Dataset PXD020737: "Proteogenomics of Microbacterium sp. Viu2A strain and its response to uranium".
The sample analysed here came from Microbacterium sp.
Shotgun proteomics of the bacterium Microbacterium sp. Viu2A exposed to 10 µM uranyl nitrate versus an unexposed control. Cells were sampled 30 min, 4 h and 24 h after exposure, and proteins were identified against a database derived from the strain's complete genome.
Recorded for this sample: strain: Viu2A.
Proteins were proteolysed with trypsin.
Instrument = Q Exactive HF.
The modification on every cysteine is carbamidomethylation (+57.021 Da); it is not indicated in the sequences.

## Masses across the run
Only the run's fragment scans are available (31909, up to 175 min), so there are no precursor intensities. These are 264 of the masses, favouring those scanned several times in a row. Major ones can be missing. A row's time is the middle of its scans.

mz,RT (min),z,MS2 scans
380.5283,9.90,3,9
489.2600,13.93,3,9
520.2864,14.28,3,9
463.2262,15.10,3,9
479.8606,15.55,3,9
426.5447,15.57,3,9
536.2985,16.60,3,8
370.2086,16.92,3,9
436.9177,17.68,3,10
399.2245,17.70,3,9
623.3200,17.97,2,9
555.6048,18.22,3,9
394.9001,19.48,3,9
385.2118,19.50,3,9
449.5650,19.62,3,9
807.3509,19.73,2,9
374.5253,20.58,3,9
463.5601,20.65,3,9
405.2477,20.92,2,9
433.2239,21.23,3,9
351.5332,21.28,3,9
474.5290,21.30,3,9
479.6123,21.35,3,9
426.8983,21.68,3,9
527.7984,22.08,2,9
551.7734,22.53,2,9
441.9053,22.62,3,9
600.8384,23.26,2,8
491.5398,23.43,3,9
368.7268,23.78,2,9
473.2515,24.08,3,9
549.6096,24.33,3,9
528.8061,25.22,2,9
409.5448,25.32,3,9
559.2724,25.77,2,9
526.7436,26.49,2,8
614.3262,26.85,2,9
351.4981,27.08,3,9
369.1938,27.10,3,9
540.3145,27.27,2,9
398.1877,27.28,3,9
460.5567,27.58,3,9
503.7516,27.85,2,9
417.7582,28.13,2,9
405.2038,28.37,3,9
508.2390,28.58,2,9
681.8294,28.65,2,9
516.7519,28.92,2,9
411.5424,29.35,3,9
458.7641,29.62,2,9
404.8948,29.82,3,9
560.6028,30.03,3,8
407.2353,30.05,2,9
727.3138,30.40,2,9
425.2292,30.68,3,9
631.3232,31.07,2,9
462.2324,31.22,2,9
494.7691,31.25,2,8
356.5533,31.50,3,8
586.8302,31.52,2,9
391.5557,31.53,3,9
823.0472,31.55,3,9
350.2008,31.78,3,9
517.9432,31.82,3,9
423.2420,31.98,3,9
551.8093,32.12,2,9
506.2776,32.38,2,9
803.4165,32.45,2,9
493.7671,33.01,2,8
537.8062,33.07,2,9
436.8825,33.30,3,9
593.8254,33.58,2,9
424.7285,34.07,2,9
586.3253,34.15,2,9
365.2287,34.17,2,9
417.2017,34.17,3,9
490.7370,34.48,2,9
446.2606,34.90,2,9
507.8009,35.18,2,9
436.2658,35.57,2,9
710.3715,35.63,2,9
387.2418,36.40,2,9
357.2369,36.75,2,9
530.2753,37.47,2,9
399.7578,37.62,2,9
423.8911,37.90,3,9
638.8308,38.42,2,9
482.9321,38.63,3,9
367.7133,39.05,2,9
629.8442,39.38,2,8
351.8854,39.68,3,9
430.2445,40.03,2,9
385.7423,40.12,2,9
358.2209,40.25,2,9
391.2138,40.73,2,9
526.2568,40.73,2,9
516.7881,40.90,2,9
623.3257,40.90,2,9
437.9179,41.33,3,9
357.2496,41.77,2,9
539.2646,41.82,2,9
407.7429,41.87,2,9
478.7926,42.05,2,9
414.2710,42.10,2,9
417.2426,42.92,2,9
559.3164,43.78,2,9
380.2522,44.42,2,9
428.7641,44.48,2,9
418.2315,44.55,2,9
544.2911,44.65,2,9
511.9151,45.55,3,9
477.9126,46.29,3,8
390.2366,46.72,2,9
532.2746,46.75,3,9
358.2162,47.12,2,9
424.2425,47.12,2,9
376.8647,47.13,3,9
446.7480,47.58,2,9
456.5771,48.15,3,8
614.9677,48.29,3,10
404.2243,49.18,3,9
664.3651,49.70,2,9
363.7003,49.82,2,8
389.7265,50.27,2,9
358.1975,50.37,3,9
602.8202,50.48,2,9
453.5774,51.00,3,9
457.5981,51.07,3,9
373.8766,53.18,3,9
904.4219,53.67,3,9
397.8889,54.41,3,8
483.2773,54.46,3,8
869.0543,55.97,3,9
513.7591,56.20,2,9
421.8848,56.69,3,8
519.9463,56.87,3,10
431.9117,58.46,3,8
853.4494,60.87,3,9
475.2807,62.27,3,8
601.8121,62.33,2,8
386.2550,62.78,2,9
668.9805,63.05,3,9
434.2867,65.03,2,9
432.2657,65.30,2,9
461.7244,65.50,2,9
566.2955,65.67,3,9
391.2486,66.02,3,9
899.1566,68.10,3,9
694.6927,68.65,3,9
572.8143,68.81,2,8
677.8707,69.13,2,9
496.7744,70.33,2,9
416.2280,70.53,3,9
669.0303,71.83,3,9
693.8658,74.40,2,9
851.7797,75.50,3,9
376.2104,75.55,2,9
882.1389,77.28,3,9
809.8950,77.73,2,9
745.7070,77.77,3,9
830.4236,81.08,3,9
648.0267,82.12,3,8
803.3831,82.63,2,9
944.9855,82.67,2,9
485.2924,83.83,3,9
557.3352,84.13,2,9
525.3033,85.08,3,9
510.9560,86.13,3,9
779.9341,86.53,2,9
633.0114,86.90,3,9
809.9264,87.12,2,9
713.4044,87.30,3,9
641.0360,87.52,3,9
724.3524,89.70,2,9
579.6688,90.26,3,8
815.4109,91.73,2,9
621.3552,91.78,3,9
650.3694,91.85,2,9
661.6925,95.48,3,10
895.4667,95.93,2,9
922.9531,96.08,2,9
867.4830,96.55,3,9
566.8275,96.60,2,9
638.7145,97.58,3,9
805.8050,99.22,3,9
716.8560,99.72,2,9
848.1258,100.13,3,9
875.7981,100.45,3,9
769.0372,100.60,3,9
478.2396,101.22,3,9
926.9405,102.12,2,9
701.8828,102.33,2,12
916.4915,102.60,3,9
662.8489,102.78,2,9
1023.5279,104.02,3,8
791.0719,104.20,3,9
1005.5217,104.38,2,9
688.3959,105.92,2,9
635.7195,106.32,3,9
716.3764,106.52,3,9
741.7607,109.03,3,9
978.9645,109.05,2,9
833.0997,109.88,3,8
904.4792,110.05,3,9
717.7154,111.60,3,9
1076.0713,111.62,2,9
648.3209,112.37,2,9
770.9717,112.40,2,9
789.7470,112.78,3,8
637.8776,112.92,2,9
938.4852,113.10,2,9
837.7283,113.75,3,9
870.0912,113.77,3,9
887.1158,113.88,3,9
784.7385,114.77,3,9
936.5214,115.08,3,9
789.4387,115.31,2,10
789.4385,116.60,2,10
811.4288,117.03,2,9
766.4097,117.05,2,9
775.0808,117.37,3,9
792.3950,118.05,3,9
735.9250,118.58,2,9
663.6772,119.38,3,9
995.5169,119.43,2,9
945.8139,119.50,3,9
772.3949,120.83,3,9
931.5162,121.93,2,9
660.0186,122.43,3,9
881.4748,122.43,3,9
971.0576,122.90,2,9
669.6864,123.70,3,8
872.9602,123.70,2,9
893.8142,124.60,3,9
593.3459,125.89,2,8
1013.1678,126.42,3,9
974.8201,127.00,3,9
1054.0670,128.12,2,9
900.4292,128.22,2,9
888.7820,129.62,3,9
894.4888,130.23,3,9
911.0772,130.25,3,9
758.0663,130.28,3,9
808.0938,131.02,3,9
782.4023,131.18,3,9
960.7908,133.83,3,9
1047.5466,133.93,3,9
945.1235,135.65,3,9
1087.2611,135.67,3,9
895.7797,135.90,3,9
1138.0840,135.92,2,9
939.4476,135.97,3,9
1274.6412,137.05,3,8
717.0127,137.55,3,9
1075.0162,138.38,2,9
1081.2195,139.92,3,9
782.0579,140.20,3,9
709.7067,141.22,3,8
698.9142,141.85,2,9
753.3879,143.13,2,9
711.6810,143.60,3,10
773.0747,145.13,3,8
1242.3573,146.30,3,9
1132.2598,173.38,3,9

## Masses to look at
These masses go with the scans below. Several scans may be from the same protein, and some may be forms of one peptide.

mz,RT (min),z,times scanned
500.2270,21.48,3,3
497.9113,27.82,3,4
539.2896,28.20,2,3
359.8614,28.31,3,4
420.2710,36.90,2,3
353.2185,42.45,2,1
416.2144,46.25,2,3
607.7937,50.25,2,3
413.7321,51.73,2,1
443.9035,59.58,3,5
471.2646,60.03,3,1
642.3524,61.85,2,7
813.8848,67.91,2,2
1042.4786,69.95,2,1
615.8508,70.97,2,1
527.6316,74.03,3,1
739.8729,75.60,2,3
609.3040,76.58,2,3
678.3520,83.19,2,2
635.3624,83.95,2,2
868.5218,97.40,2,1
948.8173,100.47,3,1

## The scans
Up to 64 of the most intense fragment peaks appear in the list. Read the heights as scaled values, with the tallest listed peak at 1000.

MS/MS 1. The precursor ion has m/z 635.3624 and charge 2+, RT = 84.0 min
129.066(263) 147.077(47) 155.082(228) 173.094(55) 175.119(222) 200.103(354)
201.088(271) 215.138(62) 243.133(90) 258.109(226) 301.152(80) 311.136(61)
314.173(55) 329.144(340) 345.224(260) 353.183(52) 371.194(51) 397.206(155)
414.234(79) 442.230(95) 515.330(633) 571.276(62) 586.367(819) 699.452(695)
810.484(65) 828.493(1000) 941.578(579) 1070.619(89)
Top hit: AGAELELAGIAVR - very high
From: Homoserine dehydrogenase (F6W70_06435, A0AAD3ZZJ3, Microbacterium maritypicum)
Peak labels:
b2: 129.066
int(AE-CO): 173.094
y1: 175.119
b3: 200.103
int(AE): 201.088
int(EL-CO): 215.138
int(EL): 243.133
int(GAE): 258.109
a4: 301.152
b4-H2O: 311.136
int(AEL): 314.173
b4: 329.144
y3: 345.224
int(GAEL): 371.194
a5: 414.234
b5: 442.230
y5: 515.330
b6: 571.276
y6: 586.367
y7: 699.452
y8-H2O: 810.484
y8: 828.493
y9: 941.578
y10: 1070.619

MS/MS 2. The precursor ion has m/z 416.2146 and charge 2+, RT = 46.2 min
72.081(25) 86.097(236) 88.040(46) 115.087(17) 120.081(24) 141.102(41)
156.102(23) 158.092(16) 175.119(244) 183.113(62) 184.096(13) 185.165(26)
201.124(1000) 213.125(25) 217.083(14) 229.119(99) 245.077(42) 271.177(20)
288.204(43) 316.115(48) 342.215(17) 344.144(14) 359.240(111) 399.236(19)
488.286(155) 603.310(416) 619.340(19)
Top hit: DLDEALR - very high
From: L-glutamate gamma-semialdehyde dehydrogenase (F6W70_01005, A0AAD3ZZ11, Microbacterium maritypicum)
Peak labels:
imm. L/I: 86.097
a1: 88.040
y1-NH3: 158.092
y1: 175.119
a2: 201.124
int(DE-CO): 217.083
b2: 229.119
int(DE): 245.077
y2-NH3: 271.177
y2: 288.204
int(DEA): 316.115
y3-NH3: 342.215
b3: 344.144
y3: 359.240
y4: 488.286
y5: 603.310

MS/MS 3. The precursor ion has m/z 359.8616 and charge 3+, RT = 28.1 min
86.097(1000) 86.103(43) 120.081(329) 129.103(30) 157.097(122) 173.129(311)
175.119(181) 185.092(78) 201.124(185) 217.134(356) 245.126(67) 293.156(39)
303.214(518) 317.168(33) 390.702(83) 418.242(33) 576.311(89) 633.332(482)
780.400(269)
Top hit: ISPFGSADKR - very high
From: Peptide chain release factor 2 (prfB, A0ACD4BA32, Microbacterium maritypicum)
Peak labels:
imm. L/I: 86.097
imm. F: 120.081
int(SP-CO): 157.097
a2: 173.129
y1: 175.119
int(SP): 185.092
b2: 201.124
y8+++: 293.156
y2: 303.214
y6++: 317.168
y7++: 390.702
y3: 418.242
y5: 576.311
y6: 633.332
y7: 780.400

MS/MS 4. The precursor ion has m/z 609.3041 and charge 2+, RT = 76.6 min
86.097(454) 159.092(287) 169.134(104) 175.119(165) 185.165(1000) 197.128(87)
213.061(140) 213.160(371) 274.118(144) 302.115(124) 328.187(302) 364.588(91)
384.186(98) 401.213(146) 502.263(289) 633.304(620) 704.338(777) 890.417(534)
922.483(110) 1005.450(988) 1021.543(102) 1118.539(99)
Top hit: VLDWAMTPER - very high
From: L-glutamate gamma-semialdehyde dehydrogenase (F6W70_01005, A0AAD3ZZ11, Microbacterium maritypicum)
Peak labels:
imm. L/I: 86.097
imm. W: 159.092
y1: 175.119
a2: 185.165
b2: 213.160
int(DW-CO): 274.118
int(DW): 302.115
b3: 328.187
y3-NH3: 384.186
y3: 401.213
y4: 502.263
y5: 633.304
y6: 704.338
y7: 890.417
y8: 1005.450
y9: 1118.539

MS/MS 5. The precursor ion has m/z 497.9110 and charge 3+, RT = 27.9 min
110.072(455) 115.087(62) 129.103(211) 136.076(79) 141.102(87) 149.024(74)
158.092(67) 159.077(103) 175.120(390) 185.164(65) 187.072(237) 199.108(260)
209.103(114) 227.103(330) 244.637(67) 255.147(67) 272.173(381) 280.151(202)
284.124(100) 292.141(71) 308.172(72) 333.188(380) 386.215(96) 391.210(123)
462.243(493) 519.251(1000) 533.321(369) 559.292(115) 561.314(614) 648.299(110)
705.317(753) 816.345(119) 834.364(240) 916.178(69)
Top hit: GPHVAVPEGEGEGTR - very high
From: Trehalose-6-phosphate synthase (F6W70_07170, A0A4Y4B6B2, Microbacterium maritypicum)
Peak labels:
imm. H: 110.072
y1-NH3: 158.092
int(GT): 159.077
y1: 175.120
int(EG): 187.072
int(PE-CO): 199.108
int(PE): 227.103
int(PEG): 284.124
b3: 292.141
int(HVA): 308.172
y3: 333.188
b4: 391.210
b5: 462.243
y5: 519.251
a6: 533.321
b6: 561.314
y6: 648.299
y7: 705.317
y8-H2O: 816.345
y8: 834.364

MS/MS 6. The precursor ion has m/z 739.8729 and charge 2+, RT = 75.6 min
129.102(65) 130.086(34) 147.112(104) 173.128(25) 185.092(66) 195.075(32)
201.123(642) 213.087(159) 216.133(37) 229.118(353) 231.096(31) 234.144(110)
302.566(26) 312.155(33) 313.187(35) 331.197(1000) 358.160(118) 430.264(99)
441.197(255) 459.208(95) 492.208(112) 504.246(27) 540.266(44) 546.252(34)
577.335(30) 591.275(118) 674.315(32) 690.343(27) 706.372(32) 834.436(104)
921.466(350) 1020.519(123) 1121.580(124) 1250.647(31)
Top hit: DLETVSGAEFVPSK - very high
From: L-glutamate gamma-semialdehyde dehydrogenase (F6W70_01005, A0AAD3ZZ11, Microbacterium maritypicum)
Peak labels:
y1-H2O: 129.102
y1-NH3: 130.086
y1: 147.112
int(PS): 185.092
a2: 201.123
int(ET-H2O): 213.087
y2-H2O: 216.133
b2: 229.118
int(ET): 231.096
y2: 234.144
y3-H2O: 313.187
y3: 331.197
b3: 358.160
y4: 430.264
b4-H2O: 441.197
b4: 459.208
b5-H2O: 540.266
y5: 577.335
y6: 706.372
y8: 834.436
y9: 921.466
y11: 1121.580

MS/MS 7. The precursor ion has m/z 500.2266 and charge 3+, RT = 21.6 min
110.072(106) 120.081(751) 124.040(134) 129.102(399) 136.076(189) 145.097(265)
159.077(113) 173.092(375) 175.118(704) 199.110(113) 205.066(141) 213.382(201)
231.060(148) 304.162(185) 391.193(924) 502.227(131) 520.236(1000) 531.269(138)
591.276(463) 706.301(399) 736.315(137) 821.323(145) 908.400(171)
Top hit: ATKETFDDAESER - very high
From: Aspartate aminotransferase family protein (F6W70_04290, A0A4Y4B4I8, Microbacterium maritypicum)
Peak labels:
imm. F: 120.081
a2: 145.097
b2: 173.092
y1: 175.118
int(DD): 231.060
y2: 304.162
y3: 391.193
y4-H2O: 502.227
y4: 520.236
b5: 531.269
y5: 591.276
y6: 706.301
y7: 821.323
b8: 908.400

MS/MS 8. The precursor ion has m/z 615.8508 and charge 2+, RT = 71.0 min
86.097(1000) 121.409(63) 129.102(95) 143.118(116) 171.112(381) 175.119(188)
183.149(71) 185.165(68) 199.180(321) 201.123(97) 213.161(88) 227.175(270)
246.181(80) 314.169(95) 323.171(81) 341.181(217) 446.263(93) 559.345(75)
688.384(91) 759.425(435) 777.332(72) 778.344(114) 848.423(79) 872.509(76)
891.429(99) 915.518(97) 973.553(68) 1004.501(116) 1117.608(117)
Top hit: LGSTIAEIAEVK - very high
From: tetrahydrofolate synthase (F6W70_09865, A0AAD3X5H5, Microbacterium maritypicum)
Peak labels:
imm. L/I: 86.097
y1-H2O: 129.102
a2: 143.118
b2: 171.112
y2: 246.181
int(IAE): 314.169
b4-H2O: 341.181
y4: 446.263
y5: 559.345
y6: 688.384
y7: 759.425
y8: 872.509
y9: 973.553
y11: 1117.608

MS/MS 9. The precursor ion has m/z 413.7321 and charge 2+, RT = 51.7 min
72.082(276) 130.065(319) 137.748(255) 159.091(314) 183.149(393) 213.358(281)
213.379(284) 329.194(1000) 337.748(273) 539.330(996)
Top hit: WTPLPGR - high
From: Bifunctional (P)ppGpp synthetase/guanosine-3',5'-bis(Diphosphate) 3'-pyrophosphohydrolase (NMQ05_08710, A0ACD4BAH1, Microbacterium maritypicum)
Peak labels:
imm. W: 159.091
y3: 329.194
y5: 539.330

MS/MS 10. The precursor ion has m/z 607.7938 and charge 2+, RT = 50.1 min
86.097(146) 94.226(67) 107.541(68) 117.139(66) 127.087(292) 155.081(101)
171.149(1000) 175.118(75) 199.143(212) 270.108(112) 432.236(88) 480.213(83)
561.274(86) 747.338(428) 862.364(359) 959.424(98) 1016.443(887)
Top hit: VVGPDGEEAWR - very high
From: Trehalose-6-phosphate synthase (F6W70_07170, A0A4Y4B6B2, Microbacterium maritypicum)
Peak labels:
int(GP-CO): 127.087
int(GP): 155.081
a2: 171.149
y1: 175.118
b2: 199.143
int(GPD): 270.108
y3: 432.236
y8++: 480.213
y4: 561.274
y6: 747.338
y7: 862.364
y8: 959.424
y9: 1016.443

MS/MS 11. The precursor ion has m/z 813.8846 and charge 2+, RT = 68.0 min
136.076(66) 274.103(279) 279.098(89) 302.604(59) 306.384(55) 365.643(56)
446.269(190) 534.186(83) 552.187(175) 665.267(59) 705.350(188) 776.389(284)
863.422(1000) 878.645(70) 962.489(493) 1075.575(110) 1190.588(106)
Top hit: TGDYDLVSASGDASLR - very high
From: Extracellular solute-binding protein (F6W70_02285, A0AAD3X520, Microbacterium maritypicum)
Peak labels:
imm. Y: 136.076
b3: 274.103
int(DY): 279.098
y4: 446.269
b5-H2O: 534.186
b5: 552.187
b6: 665.267
y7: 705.350
y8: 776.389
y9: 863.422
y10: 962.489
y11: 1075.575
y12: 1190.588

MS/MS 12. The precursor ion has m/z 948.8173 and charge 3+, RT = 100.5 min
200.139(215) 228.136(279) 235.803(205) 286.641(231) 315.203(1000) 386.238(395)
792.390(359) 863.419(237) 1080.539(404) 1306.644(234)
Top hit: QVIGDADRLEVTELDLDVAGDAYAPAK - low
From: Dihydrofolate reductase (F6W70_06995, A0AAD3X4K2, Microbacterium maritypicum), if the peptide is right
Peak labels:
a2: 200.139
b2: 228.136
y3: 315.203
y4: 386.238
y8: 792.390
y9: 863.419
b10-NH3: 1080.539

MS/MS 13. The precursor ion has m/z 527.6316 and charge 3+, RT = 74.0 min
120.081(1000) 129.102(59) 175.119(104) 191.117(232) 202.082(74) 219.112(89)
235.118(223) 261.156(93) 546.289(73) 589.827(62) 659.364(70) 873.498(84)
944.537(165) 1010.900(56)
Top hit: FAAIPHATLIAVDGGK - high
From: Alpha/beta hydrolase (PWF71_08835, A0AAJ5V9P6, Microbacterium maritypicum)
Peak labels:
imm. F: 120.081
y1-H2O: 129.102
a2: 191.117
b2: 219.112
int(PH): 235.118
y3: 261.156
y6: 546.289
y12++: 589.827
y7: 659.364
y9: 873.498
y10: 944.537

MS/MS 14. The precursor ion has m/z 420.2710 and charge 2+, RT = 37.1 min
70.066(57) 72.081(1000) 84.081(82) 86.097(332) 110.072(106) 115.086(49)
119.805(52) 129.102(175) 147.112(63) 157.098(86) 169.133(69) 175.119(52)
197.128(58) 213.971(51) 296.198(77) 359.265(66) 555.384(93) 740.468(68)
Top hit: VGGAPVVIK - very high
From: RimK family alpha-L-glutamate ligase (NMQ05_08345, A0ACD4BB04, Microbacterium maritypicum)
Peak labels:
imm. P: 70.066
imm. V: 72.081
imm. K-NH3: 84.081
imm. L/I: 86.097
a2: 129.102
y1: 147.112
b2: 157.098
int(PV-CO): 169.133
int(PV): 197.128
int(PVV): 296.198
y3: 359.265
y5: 555.384
y8: 740.468

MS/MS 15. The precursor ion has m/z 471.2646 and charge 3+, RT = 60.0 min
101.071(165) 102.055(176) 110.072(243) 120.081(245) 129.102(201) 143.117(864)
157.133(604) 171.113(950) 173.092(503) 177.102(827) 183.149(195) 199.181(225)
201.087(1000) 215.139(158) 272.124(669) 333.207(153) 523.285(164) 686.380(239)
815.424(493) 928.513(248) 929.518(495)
Top hit: VAEAIIETLHSTK - high
From: RimK family alpha-L-glutamate ligase (NMQ05_08345, A0ACD4BB04, Microbacterium maritypicum)
Peak labels:
imm. E: 102.055
imm. H: 110.072
y1-H2O: 129.102
a2: 143.117
b2: 171.113
int(AEA): 272.124
y6: 686.380
y7: 815.424
y8: 928.513

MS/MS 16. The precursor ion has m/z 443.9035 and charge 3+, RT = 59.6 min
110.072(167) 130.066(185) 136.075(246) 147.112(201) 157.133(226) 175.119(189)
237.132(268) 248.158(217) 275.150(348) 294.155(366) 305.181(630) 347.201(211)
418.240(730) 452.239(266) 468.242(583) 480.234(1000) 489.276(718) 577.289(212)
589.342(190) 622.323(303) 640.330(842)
Top hit: VHGWPLATYGTK - very high
From: L-glutamate gamma-semialdehyde dehydrogenase (F6W70_01005, A0AAD3ZZ11, Microbacterium maritypicum)
Peak labels:
imm. H: 110.072
imm. Y: 136.075
y1: 147.112
b2: 237.132
y2: 248.158
b3: 294.155
y3: 305.181
a4: 452.239
y4: 468.242
b4: 480.234
b5: 577.289
y6-H2O: 622.323
y6: 640.330

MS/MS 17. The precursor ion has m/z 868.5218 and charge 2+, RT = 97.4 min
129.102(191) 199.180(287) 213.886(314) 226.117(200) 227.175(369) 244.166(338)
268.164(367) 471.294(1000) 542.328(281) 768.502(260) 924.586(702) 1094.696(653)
Top hit: LLEGTQGIGVILAPQVK - high
From: RimK family alpha-L-glutamate ligase (NMQ05_08345, A0ACD4BB04, Microbacterium maritypicum)
Peak labels:
y1-H2O: 129.102
a2: 199.180
int(PQ): 226.117
b2: 227.175
y4: 471.294
y5: 542.328
y7: 768.502
y9: 924.586
y11: 1094.696

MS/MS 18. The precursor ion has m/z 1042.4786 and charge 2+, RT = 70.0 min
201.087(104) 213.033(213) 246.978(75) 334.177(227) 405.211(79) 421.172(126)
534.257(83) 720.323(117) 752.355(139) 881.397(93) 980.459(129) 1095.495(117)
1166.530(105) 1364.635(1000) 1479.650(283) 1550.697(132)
Top hit: LGYAEADPTADVEGYDAAQK - very high
From: Homoserine dehydrogenase (F6W70_06435, A0AAD3ZZJ3, Microbacterium maritypicum)
Peak labels:
int(AE): 201.087
b3: 334.177
b4: 405.211
int(GYAE): 421.172
b5: 534.257
b7: 720.323
y7: 752.355
y8: 881.397
y9: 980.459
y10: 1095.495
y11: 1166.530
y13: 1364.635
y14: 1479.650
y15: 1550.697

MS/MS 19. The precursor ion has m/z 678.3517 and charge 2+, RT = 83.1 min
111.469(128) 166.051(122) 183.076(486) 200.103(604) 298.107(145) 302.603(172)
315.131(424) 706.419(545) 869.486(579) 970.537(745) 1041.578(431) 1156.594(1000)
Top hit: AQDATYFLTAVR - high
From: Trehalose-6-phosphate synthase (F6W70_07170, A0A4Y4B6B2, Microbacterium maritypicum)
Peak labels:
b2-NH3: 183.076
b2: 200.103
b3-NH3: 298.107
b3: 315.131
y6: 706.419
y7: 869.486
y8: 970.537
y9: 1041.578
y10: 1156.594

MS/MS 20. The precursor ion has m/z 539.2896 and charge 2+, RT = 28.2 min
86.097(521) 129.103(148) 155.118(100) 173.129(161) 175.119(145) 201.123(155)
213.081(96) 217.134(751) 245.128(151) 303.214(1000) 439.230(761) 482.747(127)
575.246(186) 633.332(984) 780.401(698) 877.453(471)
Same neutral mass as scan 3, at another charge and at about the same time. The peaks in common include that scan's b2, y1, y2, y6 and y7.
Top hit: ISPFGSADKR - very high
From: Peptide chain release factor 2 (prfB, A0ACD4BA32, Microbacterium maritypicum)
Peak labels:
imm. L/I: 86.097
a2: 173.129
y1: 175.119
b2: 201.123
int(PF-CO): 217.134
int(PF): 245.128
y2: 303.214
y8++: 439.230
y9++: 482.747
int(PFGSAD): 575.246
y6: 633.332
y7: 780.401
y8: 877.453

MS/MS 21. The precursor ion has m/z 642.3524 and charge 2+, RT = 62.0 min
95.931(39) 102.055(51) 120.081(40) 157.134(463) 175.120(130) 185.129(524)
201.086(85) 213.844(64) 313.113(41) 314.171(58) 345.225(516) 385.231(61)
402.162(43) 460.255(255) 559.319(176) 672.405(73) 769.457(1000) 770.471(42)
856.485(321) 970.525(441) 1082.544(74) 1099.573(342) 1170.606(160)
Top hit: IAENSPLVDGIR - very high
From: L-glutamate gamma-semialdehyde dehydrogenase (F6W70_01005, A0AAD3ZZ11, Microbacterium maritypicum)
Peak labels:
imm. E: 102.055
a2: 157.134
y1: 175.120
b2: 185.129
int(AE): 201.086
b3: 314.171
y3: 345.225
y7++: 385.231
int(AENS): 402.162
y4: 460.255
y5: 559.319
y6: 672.405
y7: 769.457
y8: 856.485
y9: 970.525
y10-NH3: 1082.544
y10: 1099.573
y11: 1170.606

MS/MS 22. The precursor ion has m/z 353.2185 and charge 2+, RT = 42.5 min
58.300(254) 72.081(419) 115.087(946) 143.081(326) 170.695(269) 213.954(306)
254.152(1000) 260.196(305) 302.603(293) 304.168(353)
Top hit: AAGFVIK - high
From: Homoserine dehydrogenase (F6W70_06435, A0AAD3ZZJ3, Microbacterium maritypicum)
Peak labels:
imm. V: 72.081
a2: 115.087
b2: 143.081
y2: 260.196
int(GFV): 304.168

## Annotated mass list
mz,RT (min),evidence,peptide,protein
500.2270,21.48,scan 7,ATKETFDDAESER,Aspartate aminotransferase family protein (A0A4Y4B4I8)
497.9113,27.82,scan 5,GPHVAVPEGEGEGTR,Trehalose-6-phosphate synthase (A0A4Y4B6B2)
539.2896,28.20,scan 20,ISPFGSADKR,prfB
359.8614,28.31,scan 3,ISPFGSADKR,prfB
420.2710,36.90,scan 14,VGGAPVVIK,RimK family alpha-L-glutamate ligase (A0ACD4BB04)
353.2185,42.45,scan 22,AAGFVIK,Homoserine dehydrogenase (A0AAD3ZZJ3)
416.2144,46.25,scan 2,DLDEALR,L-glutamate gamma-semialdehyde dehydrogenase (A0AAD3ZZ11)
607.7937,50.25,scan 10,VVGPDGEEAWR,Trehalose-6-phosphate synthase (A0A4Y4B6B2)
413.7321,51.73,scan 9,WTPLPGR,"Bifunctional (P)ppGpp synthetase/guanosine-3',5'-bis(Diphosphate) 3'-pyrophosphohydrolase (A0ACD4BAH1)"
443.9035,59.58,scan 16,VHGWPLATYGTK,L-glutamate gamma-semialdehyde dehydrogenase (A0AAD3ZZ11)
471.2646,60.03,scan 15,VAEAIIETLHSTK,RimK family alpha-L-glutamate ligase (A0ACD4BB04)
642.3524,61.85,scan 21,IAENSPLVDGIR,L-glutamate gamma-semialdehyde dehydrogenase (A0AAD3ZZ11)
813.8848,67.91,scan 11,TGDYDLVSASGDASLR,Extracellular solute-binding protein (A0AAD3X520)
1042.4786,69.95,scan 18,LGYAEADPTADVEGYDAAQK,Homoserine dehydrogenase (A0AAD3ZZJ3)
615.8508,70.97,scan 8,LGSTIAEIAEVK,tetrahydrofolate synthase (A0AAD3X5H5)
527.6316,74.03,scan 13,FAAIPHATLIAVDGGK,Alpha/beta hydrolase (A0AAJ5V9P6)
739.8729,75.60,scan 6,DLETVSGAEFVPSK,L-glutamate gamma-semialdehyde dehydrogenase (A0AAD3ZZ11)
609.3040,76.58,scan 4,VLDWAMTPER,L-glutamate gamma-semialdehyde dehydrogenase (A0AAD3ZZ11)
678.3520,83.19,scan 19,AQDATYFLTAVR,Trehalose-6-phosphate synthase (A0A4Y4B6B2)
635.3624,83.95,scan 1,AGAELELAGIAVR,Homoserine dehydrogenase (A0AAD3ZZJ3)
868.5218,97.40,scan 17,LLEGTQGIGVILAPQVK,RimK family alpha-L-glutamate ligase (A0ACD4BB04)
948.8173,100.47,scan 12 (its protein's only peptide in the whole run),QVIGDADRLEVTELDLDVAGDAYAPAK (uncertain),"Dihydrofolate reductase (A0AAD3X4K2), if the peptide is right (rests on one peptide)"

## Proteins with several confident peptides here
- Scans 1, 18 and 22: 3 peptides of Homoserine dehydrogenase (F6W70_06435, A0AAD3ZZJ3, Microbacterium maritypicum). These scans cover residues 36-48, 187-206 and 242-248 of its 434 residues.
- Scans 2, 4, 6, 16 and 21: 5 peptides of L-glutamate gamma-semialdehyde dehydrogenase (F6W70_01005, A0AAD3ZZ11, Microbacterium maritypicum). These scans cover residues 305-316, 326-335, 605-618, 867-873 and 1027-1038 of its 1156 residues.
- Scans 5, 10 and 19: 3 peptides of Trehalose-6-phosphate synthase (F6W70_07170, A0A4Y4B6B2, Microbacterium maritypicum). These scans cover residues 18-28, 195-206 and 215-229 of its 470 residues.
- Scans 14, 15 and 17: 3 peptides of RimK family alpha-L-glutamate ligase (NMQ05_08345, A0ACD4BB04, Microbacterium maritypicum). These scans cover residues 133-171 of its 395 residues.